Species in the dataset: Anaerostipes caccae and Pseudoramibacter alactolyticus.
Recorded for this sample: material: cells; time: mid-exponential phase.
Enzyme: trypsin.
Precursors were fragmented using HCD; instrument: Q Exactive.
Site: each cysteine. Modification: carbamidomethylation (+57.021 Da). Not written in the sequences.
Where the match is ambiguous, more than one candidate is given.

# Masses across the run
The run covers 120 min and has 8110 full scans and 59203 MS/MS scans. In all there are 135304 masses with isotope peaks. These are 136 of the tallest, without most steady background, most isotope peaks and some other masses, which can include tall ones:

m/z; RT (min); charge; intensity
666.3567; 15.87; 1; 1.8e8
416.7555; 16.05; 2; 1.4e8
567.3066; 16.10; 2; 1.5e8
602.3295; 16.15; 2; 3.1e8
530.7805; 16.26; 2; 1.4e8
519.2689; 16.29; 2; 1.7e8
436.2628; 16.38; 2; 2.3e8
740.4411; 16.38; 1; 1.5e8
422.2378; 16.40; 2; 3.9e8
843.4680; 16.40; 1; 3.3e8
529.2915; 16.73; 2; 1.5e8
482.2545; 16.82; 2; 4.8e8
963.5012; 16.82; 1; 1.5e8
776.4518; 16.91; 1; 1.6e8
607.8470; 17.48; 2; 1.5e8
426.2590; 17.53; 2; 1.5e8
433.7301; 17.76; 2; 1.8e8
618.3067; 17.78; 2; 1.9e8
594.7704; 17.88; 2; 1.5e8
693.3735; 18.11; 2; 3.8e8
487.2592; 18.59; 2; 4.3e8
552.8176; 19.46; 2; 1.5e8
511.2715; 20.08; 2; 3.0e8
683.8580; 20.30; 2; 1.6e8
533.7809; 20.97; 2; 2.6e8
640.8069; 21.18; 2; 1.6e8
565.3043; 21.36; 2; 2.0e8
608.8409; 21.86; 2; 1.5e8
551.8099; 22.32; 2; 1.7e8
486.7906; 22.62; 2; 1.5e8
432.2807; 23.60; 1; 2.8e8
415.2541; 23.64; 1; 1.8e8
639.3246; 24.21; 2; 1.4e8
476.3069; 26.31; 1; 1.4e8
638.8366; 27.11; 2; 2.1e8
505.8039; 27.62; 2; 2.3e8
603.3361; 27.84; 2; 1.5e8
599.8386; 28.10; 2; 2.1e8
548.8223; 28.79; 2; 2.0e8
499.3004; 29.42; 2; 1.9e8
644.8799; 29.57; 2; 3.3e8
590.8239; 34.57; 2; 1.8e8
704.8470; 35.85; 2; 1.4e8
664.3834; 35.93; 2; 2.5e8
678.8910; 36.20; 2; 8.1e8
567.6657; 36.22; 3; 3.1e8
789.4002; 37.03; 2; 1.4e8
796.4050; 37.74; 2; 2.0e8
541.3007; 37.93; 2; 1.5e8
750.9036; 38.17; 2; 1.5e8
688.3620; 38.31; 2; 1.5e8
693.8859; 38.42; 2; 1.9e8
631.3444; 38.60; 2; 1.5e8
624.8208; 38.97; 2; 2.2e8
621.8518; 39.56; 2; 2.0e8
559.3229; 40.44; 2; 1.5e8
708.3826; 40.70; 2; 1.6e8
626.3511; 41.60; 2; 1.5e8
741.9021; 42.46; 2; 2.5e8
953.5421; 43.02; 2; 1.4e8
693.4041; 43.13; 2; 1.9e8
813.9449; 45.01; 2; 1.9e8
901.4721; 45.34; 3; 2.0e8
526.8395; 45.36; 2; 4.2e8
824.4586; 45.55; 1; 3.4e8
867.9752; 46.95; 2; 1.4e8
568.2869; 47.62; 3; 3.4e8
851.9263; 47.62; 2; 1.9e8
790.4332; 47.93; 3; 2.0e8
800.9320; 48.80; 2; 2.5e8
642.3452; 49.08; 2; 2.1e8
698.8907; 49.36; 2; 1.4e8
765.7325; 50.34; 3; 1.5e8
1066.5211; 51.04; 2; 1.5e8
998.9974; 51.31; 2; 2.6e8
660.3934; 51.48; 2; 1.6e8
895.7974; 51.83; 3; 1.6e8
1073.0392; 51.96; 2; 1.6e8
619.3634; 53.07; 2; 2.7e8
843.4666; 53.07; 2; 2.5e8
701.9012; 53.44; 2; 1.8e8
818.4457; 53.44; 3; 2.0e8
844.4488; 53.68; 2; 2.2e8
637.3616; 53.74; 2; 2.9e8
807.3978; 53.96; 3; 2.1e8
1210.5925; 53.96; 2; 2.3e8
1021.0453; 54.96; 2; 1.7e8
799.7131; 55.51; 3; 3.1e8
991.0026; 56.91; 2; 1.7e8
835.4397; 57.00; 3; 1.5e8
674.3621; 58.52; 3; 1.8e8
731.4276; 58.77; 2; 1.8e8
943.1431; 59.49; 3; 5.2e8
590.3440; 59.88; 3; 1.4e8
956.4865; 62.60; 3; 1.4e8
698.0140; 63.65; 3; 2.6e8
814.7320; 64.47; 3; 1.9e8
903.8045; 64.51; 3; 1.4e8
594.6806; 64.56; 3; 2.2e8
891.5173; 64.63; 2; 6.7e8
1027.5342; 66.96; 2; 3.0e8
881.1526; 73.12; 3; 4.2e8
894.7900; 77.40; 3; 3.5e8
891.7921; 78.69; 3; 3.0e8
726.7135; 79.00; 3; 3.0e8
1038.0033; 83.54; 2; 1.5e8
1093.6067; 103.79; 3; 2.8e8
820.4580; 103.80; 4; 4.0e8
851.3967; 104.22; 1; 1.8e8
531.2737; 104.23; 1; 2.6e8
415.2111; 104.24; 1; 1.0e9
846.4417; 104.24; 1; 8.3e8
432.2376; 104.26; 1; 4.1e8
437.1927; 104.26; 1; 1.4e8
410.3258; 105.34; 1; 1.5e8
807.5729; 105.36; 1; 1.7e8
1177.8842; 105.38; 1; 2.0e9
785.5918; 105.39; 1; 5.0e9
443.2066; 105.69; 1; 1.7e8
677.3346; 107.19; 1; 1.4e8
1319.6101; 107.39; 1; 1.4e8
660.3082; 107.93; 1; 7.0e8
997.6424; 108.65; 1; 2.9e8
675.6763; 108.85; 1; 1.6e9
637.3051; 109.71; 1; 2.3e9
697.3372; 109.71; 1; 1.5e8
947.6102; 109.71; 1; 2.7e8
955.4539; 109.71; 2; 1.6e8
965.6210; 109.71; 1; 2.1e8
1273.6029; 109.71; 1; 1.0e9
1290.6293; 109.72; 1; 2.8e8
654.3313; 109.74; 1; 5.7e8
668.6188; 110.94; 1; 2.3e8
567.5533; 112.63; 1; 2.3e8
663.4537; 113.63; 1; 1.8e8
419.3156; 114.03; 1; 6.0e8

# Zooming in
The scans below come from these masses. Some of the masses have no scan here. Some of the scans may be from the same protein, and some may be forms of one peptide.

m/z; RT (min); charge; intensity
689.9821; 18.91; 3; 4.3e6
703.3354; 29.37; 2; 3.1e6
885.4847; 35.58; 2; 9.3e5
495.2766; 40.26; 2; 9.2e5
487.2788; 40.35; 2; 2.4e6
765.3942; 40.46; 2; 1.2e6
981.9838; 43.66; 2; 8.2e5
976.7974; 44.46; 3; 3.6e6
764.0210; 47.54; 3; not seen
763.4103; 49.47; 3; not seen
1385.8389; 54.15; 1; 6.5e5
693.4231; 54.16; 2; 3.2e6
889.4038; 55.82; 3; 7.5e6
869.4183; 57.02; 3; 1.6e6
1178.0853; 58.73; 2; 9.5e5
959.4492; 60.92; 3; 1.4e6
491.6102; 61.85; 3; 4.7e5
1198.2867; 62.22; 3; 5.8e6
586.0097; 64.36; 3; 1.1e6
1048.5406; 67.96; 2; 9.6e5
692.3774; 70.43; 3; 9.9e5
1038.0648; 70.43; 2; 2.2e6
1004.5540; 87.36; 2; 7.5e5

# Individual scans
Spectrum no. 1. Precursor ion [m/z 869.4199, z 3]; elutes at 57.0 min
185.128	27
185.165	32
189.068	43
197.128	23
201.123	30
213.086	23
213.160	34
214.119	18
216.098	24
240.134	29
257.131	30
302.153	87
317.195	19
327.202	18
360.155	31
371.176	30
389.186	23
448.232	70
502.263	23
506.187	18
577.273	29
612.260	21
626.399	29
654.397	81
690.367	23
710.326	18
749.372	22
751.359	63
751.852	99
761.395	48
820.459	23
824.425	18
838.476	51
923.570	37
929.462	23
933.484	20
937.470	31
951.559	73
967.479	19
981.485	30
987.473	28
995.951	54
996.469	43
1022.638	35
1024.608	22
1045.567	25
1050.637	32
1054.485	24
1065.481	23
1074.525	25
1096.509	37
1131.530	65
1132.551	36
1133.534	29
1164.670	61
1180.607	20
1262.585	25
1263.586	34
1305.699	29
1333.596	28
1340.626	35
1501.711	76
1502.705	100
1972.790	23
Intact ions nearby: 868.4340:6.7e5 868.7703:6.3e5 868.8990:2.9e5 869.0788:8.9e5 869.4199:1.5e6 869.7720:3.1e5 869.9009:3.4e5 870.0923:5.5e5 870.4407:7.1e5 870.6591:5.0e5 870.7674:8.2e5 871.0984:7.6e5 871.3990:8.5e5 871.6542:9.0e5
Best candidate: GMILSLGSQTDPAAMGHNLFDCLR with an M+2 precursor
Assignment confidence: 80%
Alternatives: GMILSLGSQ[+0.9840]TDPAAMGHNLFDCLR with an M+1 precursor, probability 10%
Protein: Threonylcarbamoyl-AMP synthase (HMP0721_1536, E6MHQ1)
Fragment ions (first sequence):
448.232	y3
710.326	y5
937.470	y7
1074.525	y8
1131.530	y9
1262.585	y10
1333.596	y11
1501.711	y13
751.359	y13++
189.068	b2
302.153	b3
502.263	b5
240.134	internal-PAA
371.176	internal-PAAM
1263.586	y10 isotope
1502.705	y13 isotope

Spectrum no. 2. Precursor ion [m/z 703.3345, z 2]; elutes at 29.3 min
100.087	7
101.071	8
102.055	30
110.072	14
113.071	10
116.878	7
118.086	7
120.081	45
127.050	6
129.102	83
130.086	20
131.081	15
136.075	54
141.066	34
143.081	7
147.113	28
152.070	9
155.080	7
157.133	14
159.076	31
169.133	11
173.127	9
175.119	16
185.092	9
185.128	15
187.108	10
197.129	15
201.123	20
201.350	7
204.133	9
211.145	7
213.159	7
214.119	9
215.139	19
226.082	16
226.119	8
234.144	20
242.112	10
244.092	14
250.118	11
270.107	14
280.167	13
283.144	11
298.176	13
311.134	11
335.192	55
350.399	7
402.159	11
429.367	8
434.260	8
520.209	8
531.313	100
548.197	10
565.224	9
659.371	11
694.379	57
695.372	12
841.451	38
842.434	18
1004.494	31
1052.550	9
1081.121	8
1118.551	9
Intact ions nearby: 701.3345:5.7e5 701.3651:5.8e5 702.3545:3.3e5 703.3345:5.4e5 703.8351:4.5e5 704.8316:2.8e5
Best candidate: GTENYFYPVTSK
Assignment confidence: 99%
Protein: Iron-sulfur cluster carrier protein (HMP0721_0809, E6MFP8)
Fragment ions:
147.113	y1
234.144	y2
335.192	y3
434.260	y4
531.313	y5
694.379	y6
841.451	y7
1118.551	y9
159.076	b2
402.159	b4
565.224	b5
129.102	y1-H2O
130.086	y1-NH3
141.066	b2-H2O
270.107	b3-H2O
548.197	b5-NH3
131.081	a2
169.133	internal-PV-CO
173.127	internal-VT-CO
197.129	internal-PV
201.123	internal-VT
226.082	internal-EN-H2O
244.092	internal-EN
280.167	internal-PVT-H2O
298.176	internal-PVT
102.055	immonium E
120.081	immonium F
136.075	immonium Y

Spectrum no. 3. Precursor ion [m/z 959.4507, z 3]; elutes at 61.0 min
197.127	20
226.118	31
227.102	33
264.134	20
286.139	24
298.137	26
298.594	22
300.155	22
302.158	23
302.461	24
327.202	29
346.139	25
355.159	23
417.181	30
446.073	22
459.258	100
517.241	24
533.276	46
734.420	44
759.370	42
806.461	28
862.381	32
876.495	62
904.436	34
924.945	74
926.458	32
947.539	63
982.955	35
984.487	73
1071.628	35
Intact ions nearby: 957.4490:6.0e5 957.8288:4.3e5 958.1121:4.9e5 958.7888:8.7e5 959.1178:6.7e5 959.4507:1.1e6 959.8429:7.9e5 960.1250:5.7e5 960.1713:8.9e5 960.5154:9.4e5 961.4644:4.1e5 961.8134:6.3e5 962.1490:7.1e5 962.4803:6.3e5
Best candidate: MGIDFTFVDPDCTDEALAAAFKPNTK with an M+2 precursor
Assignment confidence: 90%
Protein: O-acetylhomoserine aminocarboxypropyltransferase/cysteine synthase (HMP0721_0366, E6MED3)
Fragment ions:
459.258	y4
734.420	y6
876.495	y8
947.539	y9
924.945	y17++
302.158	b3
417.181	b4
286.139	internal-GID
327.202	internal-ALAA

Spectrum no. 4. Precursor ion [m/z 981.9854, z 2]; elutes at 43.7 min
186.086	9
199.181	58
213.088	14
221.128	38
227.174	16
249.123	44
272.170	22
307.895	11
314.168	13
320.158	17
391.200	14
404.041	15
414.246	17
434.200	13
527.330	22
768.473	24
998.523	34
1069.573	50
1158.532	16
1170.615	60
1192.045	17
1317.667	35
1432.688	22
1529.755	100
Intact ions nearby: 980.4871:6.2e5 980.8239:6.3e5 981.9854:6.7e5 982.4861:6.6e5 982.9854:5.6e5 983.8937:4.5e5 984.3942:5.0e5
Best candidate: TFANPDFTADDAAVLAAPR
Assignment confidence: 99%
Protein: Hydrogenase expression/formation protein HypE (hypE, E6MDY5)
Fragment ions:
272.170	y2
414.246	y4
527.330	y5
768.473	y8
998.523	y10
1069.573	y11
1170.615	y12
1317.667	y13
1432.688	y14
1529.755	y15
249.123	b2
320.158	b3
434.200	b4
221.128	a2
186.086	internal-AN
213.088	internal-PD

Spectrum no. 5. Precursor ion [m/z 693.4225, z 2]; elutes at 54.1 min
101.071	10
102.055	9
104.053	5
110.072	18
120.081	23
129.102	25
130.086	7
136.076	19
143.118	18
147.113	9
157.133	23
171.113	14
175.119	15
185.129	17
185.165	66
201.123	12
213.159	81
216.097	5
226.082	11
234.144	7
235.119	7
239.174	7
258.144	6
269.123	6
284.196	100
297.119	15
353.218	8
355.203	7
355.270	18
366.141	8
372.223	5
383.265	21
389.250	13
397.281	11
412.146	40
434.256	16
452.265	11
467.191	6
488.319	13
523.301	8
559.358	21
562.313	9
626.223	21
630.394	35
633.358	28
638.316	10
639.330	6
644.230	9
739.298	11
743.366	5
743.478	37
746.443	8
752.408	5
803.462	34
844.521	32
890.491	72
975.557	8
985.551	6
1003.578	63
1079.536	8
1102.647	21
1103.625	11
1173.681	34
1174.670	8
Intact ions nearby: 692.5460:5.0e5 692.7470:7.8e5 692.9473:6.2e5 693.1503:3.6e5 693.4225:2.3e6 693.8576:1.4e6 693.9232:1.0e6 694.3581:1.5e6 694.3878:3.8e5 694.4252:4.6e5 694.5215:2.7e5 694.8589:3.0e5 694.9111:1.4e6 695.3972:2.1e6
Best candidate: VLAVLSGIAQSLSK
Assignment confidence: 99%
Protein: Adenylosuccinate lyase (purB, E6MGQ6)
Fragment ions:
147.113	y1
234.144	y2
434.256	y4
562.313	y5
633.358	y6
746.443	y7
803.462	y8
890.491	y9
1003.578	y10
1102.647	y11
1173.681	y12
213.159	b2
284.196	b3
383.265	b4
129.102	y1-H2O
130.086	y1-NH3
185.165	a2
355.270	a4
143.118	internal-AV-CO
157.133	internal-LA-CO
171.113	internal-AV
185.129	internal-LA
201.123	internal-LS
216.097	internal-QS
258.144	internal-LSG
397.281	internal-LAVL
101.071	immonium Q

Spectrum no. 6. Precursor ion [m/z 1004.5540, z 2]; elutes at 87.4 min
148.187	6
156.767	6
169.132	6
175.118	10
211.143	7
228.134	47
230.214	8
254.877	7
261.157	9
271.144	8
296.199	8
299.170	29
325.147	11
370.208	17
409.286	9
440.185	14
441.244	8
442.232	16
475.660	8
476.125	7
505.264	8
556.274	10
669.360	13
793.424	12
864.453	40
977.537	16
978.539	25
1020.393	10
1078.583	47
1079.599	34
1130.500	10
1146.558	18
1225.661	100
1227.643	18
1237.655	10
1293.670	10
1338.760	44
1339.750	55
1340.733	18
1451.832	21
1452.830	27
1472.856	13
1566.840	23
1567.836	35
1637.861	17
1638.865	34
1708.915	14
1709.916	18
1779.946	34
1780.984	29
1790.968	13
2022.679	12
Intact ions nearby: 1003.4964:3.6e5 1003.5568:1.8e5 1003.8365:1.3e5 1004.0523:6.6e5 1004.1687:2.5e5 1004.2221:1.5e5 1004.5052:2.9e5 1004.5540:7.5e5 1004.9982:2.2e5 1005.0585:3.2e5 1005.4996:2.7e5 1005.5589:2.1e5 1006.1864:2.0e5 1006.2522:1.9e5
Best candidate: VQAAADLLFTIANYLVER with an M+1 precursor
Assignment confidence: 99%
Protein: ATPase/histidine kinase/DNA gyrase B/HSP90 domain protein (HMP0721_1950, E6MIW5)
Fragment ions:
175.118	y1
793.424	y6
864.453	y7
977.537	y8
1078.583	y9
1225.661	y10
1338.760	y11
1451.832	y12
1566.840	y13
1637.861	y14
1708.915	y15
1779.946	y16
228.134	b2
299.170	b3
370.208	b4
441.244	b5
556.274	b6
669.360	b7
261.157	internal-LF
505.264	internal-YLVE
978.539	y8 isotope
1452.830	y12 isotope
1567.836	y13 isotope
1638.865	y14 isotope
1709.916	y15 isotope

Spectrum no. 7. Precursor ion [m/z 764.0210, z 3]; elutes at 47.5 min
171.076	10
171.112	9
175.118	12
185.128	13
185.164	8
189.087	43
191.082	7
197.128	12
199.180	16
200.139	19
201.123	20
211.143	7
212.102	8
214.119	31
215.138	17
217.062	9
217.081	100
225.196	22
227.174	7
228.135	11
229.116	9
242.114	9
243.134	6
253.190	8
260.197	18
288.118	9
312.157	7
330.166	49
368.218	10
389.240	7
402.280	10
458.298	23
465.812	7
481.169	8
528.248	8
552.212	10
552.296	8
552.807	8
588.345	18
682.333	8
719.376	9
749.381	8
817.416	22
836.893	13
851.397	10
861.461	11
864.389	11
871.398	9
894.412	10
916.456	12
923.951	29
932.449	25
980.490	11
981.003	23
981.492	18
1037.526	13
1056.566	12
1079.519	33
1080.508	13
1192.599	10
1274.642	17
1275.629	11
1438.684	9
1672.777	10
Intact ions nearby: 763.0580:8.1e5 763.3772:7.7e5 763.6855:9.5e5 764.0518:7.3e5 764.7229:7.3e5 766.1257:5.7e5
Best candidate: GTTGTQASFMDLFDNDADKVR with an M+1 precursor
Assignment confidence: 90%
Protein: Adenylosuccinate lyase (purB, E6MGQ6)
Fragment ions:
175.118	y1
402.280	y3
588.345	y5
817.416	y7
932.449	y8
1079.519	y9
1192.599	y10
1438.684	y12
1672.777	y14
836.893	y14++
851.397	b9
242.114	b3-H2O
528.248	b6-H2O

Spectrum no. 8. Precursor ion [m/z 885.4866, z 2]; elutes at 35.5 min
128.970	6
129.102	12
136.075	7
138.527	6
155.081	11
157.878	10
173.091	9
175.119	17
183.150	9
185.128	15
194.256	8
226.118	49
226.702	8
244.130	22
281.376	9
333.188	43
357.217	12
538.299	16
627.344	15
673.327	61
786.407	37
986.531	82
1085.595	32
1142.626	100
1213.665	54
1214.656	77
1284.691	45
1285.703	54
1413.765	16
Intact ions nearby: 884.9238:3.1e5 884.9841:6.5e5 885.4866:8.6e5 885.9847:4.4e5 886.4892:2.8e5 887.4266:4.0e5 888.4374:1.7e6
Best candidate: ATALQAAGVTVLPAGDGTR with an M+1 precursor
Assignment confidence: 99%
Protein: Riboflavin biosynthesis protein RibD (ribD, E6MEE2)
Fragment ions:
175.119	y1
333.188	y3
673.327	y7
786.407	y8
986.531	y10
1085.595	y11
1142.626	y12
1213.665	y13
1284.691	y14
173.091	b2
244.130	b3
357.217	b4
627.344	b7
155.081	b2-H2O
226.118	b3-H2O
538.299	b6-H2O
185.128	internal-AL
1285.703	y14 isotope

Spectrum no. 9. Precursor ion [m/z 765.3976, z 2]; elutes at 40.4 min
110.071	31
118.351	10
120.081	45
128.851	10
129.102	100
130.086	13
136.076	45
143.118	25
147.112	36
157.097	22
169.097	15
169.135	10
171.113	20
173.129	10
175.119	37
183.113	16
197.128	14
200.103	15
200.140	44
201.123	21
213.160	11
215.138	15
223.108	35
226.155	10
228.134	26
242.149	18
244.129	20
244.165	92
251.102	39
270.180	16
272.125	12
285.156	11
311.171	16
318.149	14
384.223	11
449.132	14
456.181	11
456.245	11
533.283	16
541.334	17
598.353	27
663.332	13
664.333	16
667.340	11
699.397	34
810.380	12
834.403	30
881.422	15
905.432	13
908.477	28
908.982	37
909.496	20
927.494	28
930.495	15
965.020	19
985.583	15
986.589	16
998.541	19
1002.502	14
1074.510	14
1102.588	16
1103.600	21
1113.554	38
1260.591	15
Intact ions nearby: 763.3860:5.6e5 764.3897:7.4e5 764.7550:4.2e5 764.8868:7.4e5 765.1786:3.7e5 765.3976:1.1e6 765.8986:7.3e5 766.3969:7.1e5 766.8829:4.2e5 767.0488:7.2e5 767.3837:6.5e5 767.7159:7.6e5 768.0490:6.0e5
Best candidate: VGIM[+15.9949]DADITGPSIPK
Assignment confidence: 99%
Protein: Iron-sulfur cluster carrier protein (HMP0721_0809, E6MFP8)
Fragment ions:
147.112	y1
244.165	y2
541.334	y5
598.353	y6
699.397	y7
998.541	y10
1260.591	y12
157.097	b2
270.180	b3
130.086	y1-NH3
226.155	y2-H2O
909.496	y9-H2O
129.102	a2
318.149	internal-GIM[+15.9949]
449.132	internal-M[+15.9949]DAD

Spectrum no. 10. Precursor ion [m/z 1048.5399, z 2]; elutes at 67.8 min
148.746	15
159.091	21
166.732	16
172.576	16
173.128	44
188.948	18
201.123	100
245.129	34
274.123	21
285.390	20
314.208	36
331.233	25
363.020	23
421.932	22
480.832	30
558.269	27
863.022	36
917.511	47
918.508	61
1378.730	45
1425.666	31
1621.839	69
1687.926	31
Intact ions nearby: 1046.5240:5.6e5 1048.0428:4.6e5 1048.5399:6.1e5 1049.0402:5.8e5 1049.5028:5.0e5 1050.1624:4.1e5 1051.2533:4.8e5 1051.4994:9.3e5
Best candidate: TVLCPFMSIQPFVEN[+0.9840]AIK with an M+1 precursor
Assignment confidence: 50%
Alternatives: TVLCPFMSIQ[+0.9840]PFVENAIK with an M+1 precursor, probability 20%
Protein: ATPase/histidine kinase/DNA gyrase B/HSP90 domain protein (HMP0721_1950, E6MIW5), if the peptide is right
Fragment ions (first sequence):
331.233	y3
918.508	y8
1621.839	y14
201.123	b2
314.208	b3
558.269	y5-NH3
173.128	a2
245.129	internal-PF
274.123	internal-LC

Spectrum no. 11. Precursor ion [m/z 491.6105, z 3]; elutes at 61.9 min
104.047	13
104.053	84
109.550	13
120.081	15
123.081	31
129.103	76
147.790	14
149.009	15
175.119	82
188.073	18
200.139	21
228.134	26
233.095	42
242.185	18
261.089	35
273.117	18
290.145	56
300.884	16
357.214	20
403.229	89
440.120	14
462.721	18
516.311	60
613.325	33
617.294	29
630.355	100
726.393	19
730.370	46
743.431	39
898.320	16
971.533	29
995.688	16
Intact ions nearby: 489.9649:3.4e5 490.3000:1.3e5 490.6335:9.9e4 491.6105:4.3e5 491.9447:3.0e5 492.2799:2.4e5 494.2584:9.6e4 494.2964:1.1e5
Best candidate: MELKDILNLIDR
Assignment confidence: 99%
Protein: Biotin carboxyl carrier protein of acetyl-CoA carboxylase (accB, E6MHW5)
Fragment ions:
175.119	y1
290.145	y2
403.229	y3
516.311	y4
630.355	y5
743.431	y6
261.089	b2
617.294	b5
730.370	b6
273.117	y2-NH3
613.325	y5-NH3
233.095	a2
200.139	internal-LN-CO
228.134	internal-LN
242.185	internal-LK
357.214	internal-LKD
104.053	immonium M

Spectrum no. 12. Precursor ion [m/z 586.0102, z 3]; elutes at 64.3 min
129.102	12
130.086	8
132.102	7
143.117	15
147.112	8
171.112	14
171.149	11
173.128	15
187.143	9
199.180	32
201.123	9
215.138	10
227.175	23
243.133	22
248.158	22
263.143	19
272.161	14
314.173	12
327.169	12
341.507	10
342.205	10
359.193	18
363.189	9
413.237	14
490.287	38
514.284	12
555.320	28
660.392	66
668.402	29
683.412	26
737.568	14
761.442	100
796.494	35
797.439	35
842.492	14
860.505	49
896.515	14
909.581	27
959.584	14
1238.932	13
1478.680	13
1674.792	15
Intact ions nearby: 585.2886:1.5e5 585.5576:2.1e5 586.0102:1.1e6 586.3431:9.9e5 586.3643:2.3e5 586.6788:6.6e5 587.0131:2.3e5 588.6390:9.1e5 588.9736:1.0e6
Best candidate: ILEAAGIEVVTGILETK
Assignment confidence: 99%
Protein: Riboflavin biosynthesis protein RibD (ribD, E6MEE2)
Fragment ions:
147.112	y1
248.158	y2
490.287	y4
660.392	y6
761.442	y7
860.505	y8
959.584	y9
227.175	b2
555.320	b6
668.402	b7
797.439	b8
896.515	b9
129.102	y1-H2O
130.086	y1-NH3
359.193	y3-H2O
842.492	y8-H2O
199.180	a2
143.117	internal-GI-CO
171.112	internal-GI
173.128	internal-VT-CO
201.123	internal-VT
215.138	internal-LE-CO
243.133	internal-LE
272.161	internal-TGI
314.173	internal-LEA
342.205	internal-IEV
413.237	internal-GILE

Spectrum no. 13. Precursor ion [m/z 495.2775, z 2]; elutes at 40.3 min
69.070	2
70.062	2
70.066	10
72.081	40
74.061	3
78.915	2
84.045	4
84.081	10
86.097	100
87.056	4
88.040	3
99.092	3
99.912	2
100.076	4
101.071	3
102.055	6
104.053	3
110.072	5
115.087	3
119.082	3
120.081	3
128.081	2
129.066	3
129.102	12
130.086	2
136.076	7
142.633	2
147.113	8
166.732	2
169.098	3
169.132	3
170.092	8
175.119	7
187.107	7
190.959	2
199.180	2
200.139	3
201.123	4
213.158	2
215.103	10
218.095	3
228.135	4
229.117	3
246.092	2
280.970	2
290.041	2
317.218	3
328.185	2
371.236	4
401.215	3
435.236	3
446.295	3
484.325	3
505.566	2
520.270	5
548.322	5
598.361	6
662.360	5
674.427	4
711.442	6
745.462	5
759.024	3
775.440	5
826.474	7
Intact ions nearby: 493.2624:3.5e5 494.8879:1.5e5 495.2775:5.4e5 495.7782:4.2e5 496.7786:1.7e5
Best candidate: VDLNILM[+15.9949]R
Assignment confidence: 95%
Protein: Riboflavin biosynthesis protein RibD (ribD, E6MEE2)
Fragment ions:
175.119	y1
435.236	y3
548.322	y4
662.360	y5
775.440	y6
215.103	b2
328.185	b3
371.236	y3-CH4SO
484.325	y4-CH4SO
598.361	y5-CH4SO
826.474	y7-CH4SO
187.107	a2
200.139	internal-LN-CO
201.123	internal-DL-CO
228.135	internal-LN
229.117	internal-DL
72.081	immonium V
86.097	immonium L/I
87.056	immonium N
88.040	immonium D
104.053	immonium M

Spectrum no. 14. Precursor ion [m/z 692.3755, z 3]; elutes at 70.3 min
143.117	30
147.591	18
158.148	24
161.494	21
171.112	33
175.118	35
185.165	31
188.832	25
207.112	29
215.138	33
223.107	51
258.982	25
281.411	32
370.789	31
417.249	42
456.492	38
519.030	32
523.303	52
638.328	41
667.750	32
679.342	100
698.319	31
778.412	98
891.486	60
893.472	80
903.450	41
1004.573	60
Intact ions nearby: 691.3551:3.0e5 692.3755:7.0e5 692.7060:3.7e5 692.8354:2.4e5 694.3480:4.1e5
Best candidate: AVFGETIANPALIVFDIER
Assignment confidence: 90%
Protein: O-acetylhomoserine aminocarboxypropyltransferase/cysteine synthase (HMP0721_0366, E6MED3)
Fragment ions:
175.118	y1
417.249	y3
679.342	y5
778.412	y6
891.486	y7
1004.573	y8
171.112	b2
903.450	b9
143.117	a2
215.138	internal-TI

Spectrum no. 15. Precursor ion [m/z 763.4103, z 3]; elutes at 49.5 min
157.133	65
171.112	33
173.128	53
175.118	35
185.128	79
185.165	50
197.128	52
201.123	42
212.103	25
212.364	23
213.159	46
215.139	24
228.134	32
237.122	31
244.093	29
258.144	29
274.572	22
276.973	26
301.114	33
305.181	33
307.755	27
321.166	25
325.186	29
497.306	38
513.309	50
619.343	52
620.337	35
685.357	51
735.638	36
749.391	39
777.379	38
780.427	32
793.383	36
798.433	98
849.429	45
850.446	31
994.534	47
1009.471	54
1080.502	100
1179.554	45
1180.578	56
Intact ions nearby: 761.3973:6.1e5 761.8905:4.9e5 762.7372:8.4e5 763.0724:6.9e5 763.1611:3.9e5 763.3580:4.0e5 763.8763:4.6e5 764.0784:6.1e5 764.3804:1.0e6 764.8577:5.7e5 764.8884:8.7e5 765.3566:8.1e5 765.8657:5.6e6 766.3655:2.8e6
Best candidate: IVQTAGDIPVIVACTETAAASAK with an M+2 precursor
Assignment confidence: 90%
Protein: Riboflavin biosynthesis protein RibD (ribD, E6MEE2)
Fragment ions:
305.181	y3
619.343	y7
849.429	y9
1009.471	y10
1080.502	y11
1179.554	y12
213.159	b2
513.309	b5
685.357	b7
798.433	b8
201.123	y2-NH3
850.446	y17-NH3++
780.427	b8-H2O
185.165	a2
171.112	internal-VA
197.128	internal-PV
228.134	internal-VQ
244.093	internal-AGD

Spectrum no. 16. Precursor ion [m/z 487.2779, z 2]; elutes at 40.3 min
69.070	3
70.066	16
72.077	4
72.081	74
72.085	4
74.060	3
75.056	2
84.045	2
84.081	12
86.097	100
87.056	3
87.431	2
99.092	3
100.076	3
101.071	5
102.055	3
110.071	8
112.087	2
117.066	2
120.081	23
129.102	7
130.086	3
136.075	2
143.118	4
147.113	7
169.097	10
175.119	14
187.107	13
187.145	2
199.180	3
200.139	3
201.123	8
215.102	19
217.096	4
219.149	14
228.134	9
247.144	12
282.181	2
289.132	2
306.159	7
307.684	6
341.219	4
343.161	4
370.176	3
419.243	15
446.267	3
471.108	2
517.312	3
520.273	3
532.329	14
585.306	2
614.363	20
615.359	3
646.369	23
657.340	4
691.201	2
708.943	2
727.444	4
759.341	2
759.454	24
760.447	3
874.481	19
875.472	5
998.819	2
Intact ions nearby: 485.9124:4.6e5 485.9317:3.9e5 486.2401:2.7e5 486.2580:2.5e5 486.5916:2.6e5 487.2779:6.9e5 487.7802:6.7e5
Relative to scan 13, the neutral mass is about 16.00 Da lighter. Shared peaks include that scan's b2 and y1. Shifted by that mass: scan 13's y3 to 419.243, y4 to 532.329, y5 to 646.369, y6 to 759.454.
Best candidate: VDLNILMR
Assignment confidence: 99%
Protein: Riboflavin biosynthesis protein RibD (ribD, E6MEE2)
Fragment ions:
175.119	y1
306.159	y2
419.243	y3
532.329	y4
646.369	y5
759.454	y6
874.481	y7
215.102	b2
289.132	y2-NH3
187.107	a2
200.139	internal-LN-CO
228.134	internal-LN
341.219	internal-LNI
343.161	internal-DLN
72.081	immonium V
86.097	immonium L/I
87.056	immonium N
112.087	immonium R-NH3

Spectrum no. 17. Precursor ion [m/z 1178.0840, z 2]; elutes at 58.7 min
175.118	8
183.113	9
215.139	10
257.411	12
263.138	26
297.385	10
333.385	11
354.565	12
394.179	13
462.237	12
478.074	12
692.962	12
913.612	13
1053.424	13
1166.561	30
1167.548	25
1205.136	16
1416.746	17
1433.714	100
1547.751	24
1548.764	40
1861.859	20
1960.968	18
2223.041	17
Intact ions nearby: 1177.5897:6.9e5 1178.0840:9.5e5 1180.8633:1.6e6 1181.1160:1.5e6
Best candidate: YVMVNSLNPAVTQATQWFER with an M+1 precursor
Assignment confidence: 85%
Protein: Adenylosuccinate lyase (purB, E6MGQ6)
Fragment ions:
175.118	y1
1166.561	y9
1433.714	y12
1547.751	y13
1960.968	y17
263.138	b2
394.179	b3
1548.764	y13 isotope

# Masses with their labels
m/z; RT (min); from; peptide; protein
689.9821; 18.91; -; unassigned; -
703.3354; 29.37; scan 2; GTENYFYPVTSK; Iron-sulfur cluster carrier protein (E6MFP8)
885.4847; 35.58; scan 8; ATALQAAGVTVLPAGDGTR with an M+1 precursor; ribD
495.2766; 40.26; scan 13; VDLNILM[+15.9949]R; ribD
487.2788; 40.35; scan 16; VDLNILMR; ribD
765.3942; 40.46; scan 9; VGIM[+15.9949]DADITGPSIPK; Iron-sulfur cluster carrier protein (E6MFP8)
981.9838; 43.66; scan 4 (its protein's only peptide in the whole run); TFANPDFTADDAAVLAAPR; hypE (rests on one peptide)
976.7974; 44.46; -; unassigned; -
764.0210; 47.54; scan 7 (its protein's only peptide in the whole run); GTTGTQASFMDLFDNDADKVR with an M+1 precursor; purB (rests on one peptide)
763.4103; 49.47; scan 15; IVQTAGDIPVIVACTETAAASAK with an M+2 precursor; ribD
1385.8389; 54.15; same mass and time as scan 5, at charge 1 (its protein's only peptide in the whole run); VLAVLSGIAQSLSK; purB (rests on one peptide)
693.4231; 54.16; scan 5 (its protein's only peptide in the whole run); VLAVLSGIAQSLSK; purB (rests on one peptide)
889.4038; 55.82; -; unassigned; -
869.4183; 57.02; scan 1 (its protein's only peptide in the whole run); GMILSLGSQTDPAAMGHNLFDCLR with an M+2 precursor (uncertain); Threonylcarbamoyl-AMP synthase (E6MHQ1) (rests on one peptide)
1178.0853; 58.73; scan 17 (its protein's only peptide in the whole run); YVMVNSLNPAVTQATQWFER with an M+1 precursor; purB (rests on one peptide)
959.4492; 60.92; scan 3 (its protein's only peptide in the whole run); MGIDFTFVDPDCTDEALAAAFKPNTK with an M+2 precursor; O-acetylhomoserine aminocarboxypropyltransferase/cysteine synthase (E6MED3) (rests on one peptide)
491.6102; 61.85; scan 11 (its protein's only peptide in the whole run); MELKDILNLIDR; accB (rests on one peptide)
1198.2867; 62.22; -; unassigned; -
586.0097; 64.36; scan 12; ILEAAGIEVVTGILETK; ribD
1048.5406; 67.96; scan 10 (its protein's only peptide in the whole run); TVLCPFMSIQPFVEN[+0.9840]AIK with an M+1 precursor (only a guess); ATPase/histidine kinase/DNA gyrase B/HSP90 domain protein (E6MIW5), if the peptide is right (rests on one peptide)
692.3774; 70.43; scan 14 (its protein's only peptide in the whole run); AVFGETIANPALIVFDIER; O-acetylhomoserine aminocarboxypropyltransferase/cysteine synthase (E6MED3) (rests on one peptide)
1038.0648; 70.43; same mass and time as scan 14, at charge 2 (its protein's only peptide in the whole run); AVFGETIANPALIVFDIER; O-acetylhomoserine aminocarboxypropyltransferase/cysteine synthase (E6MED3) (rests on one peptide)
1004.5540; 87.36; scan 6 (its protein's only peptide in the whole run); VQAAADLLFTIANYLVER with an M+1 precursor; ATPase/histidine kinase/DNA gyrase B/HSP90 domain protein (E6MIW5) (rests on one peptide)

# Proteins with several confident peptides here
- Scans 2 and 9: 2 peptides of Iron-sulfur cluster carrier protein (HMP0721_0809, E6MFP8). These scans cover residues 79-93 and 103-114 of its 287 residues.
- Scans 3 and 14: 2 peptides of O-acetylhomoserine aminocarboxypropyltransferase/cysteine synthase (HMP0721_0366, E6MED3). These scans cover residues 120-164 of its 425 residues.
- Scans 5, 7 and 17: 3 peptides of Adenylosuccinate lyase (purB, E6MGQ6). These scans cover residues 193-213, 244-257 and 303-322 of its 478 residues.
- Scans 8, 12, 13, 15 and 16: 4 peptides of Riboflavin biosynthesis protein RibD (ribD, E6MEE2). These scans cover residues 124-140 and 241-290 of its 374 residues.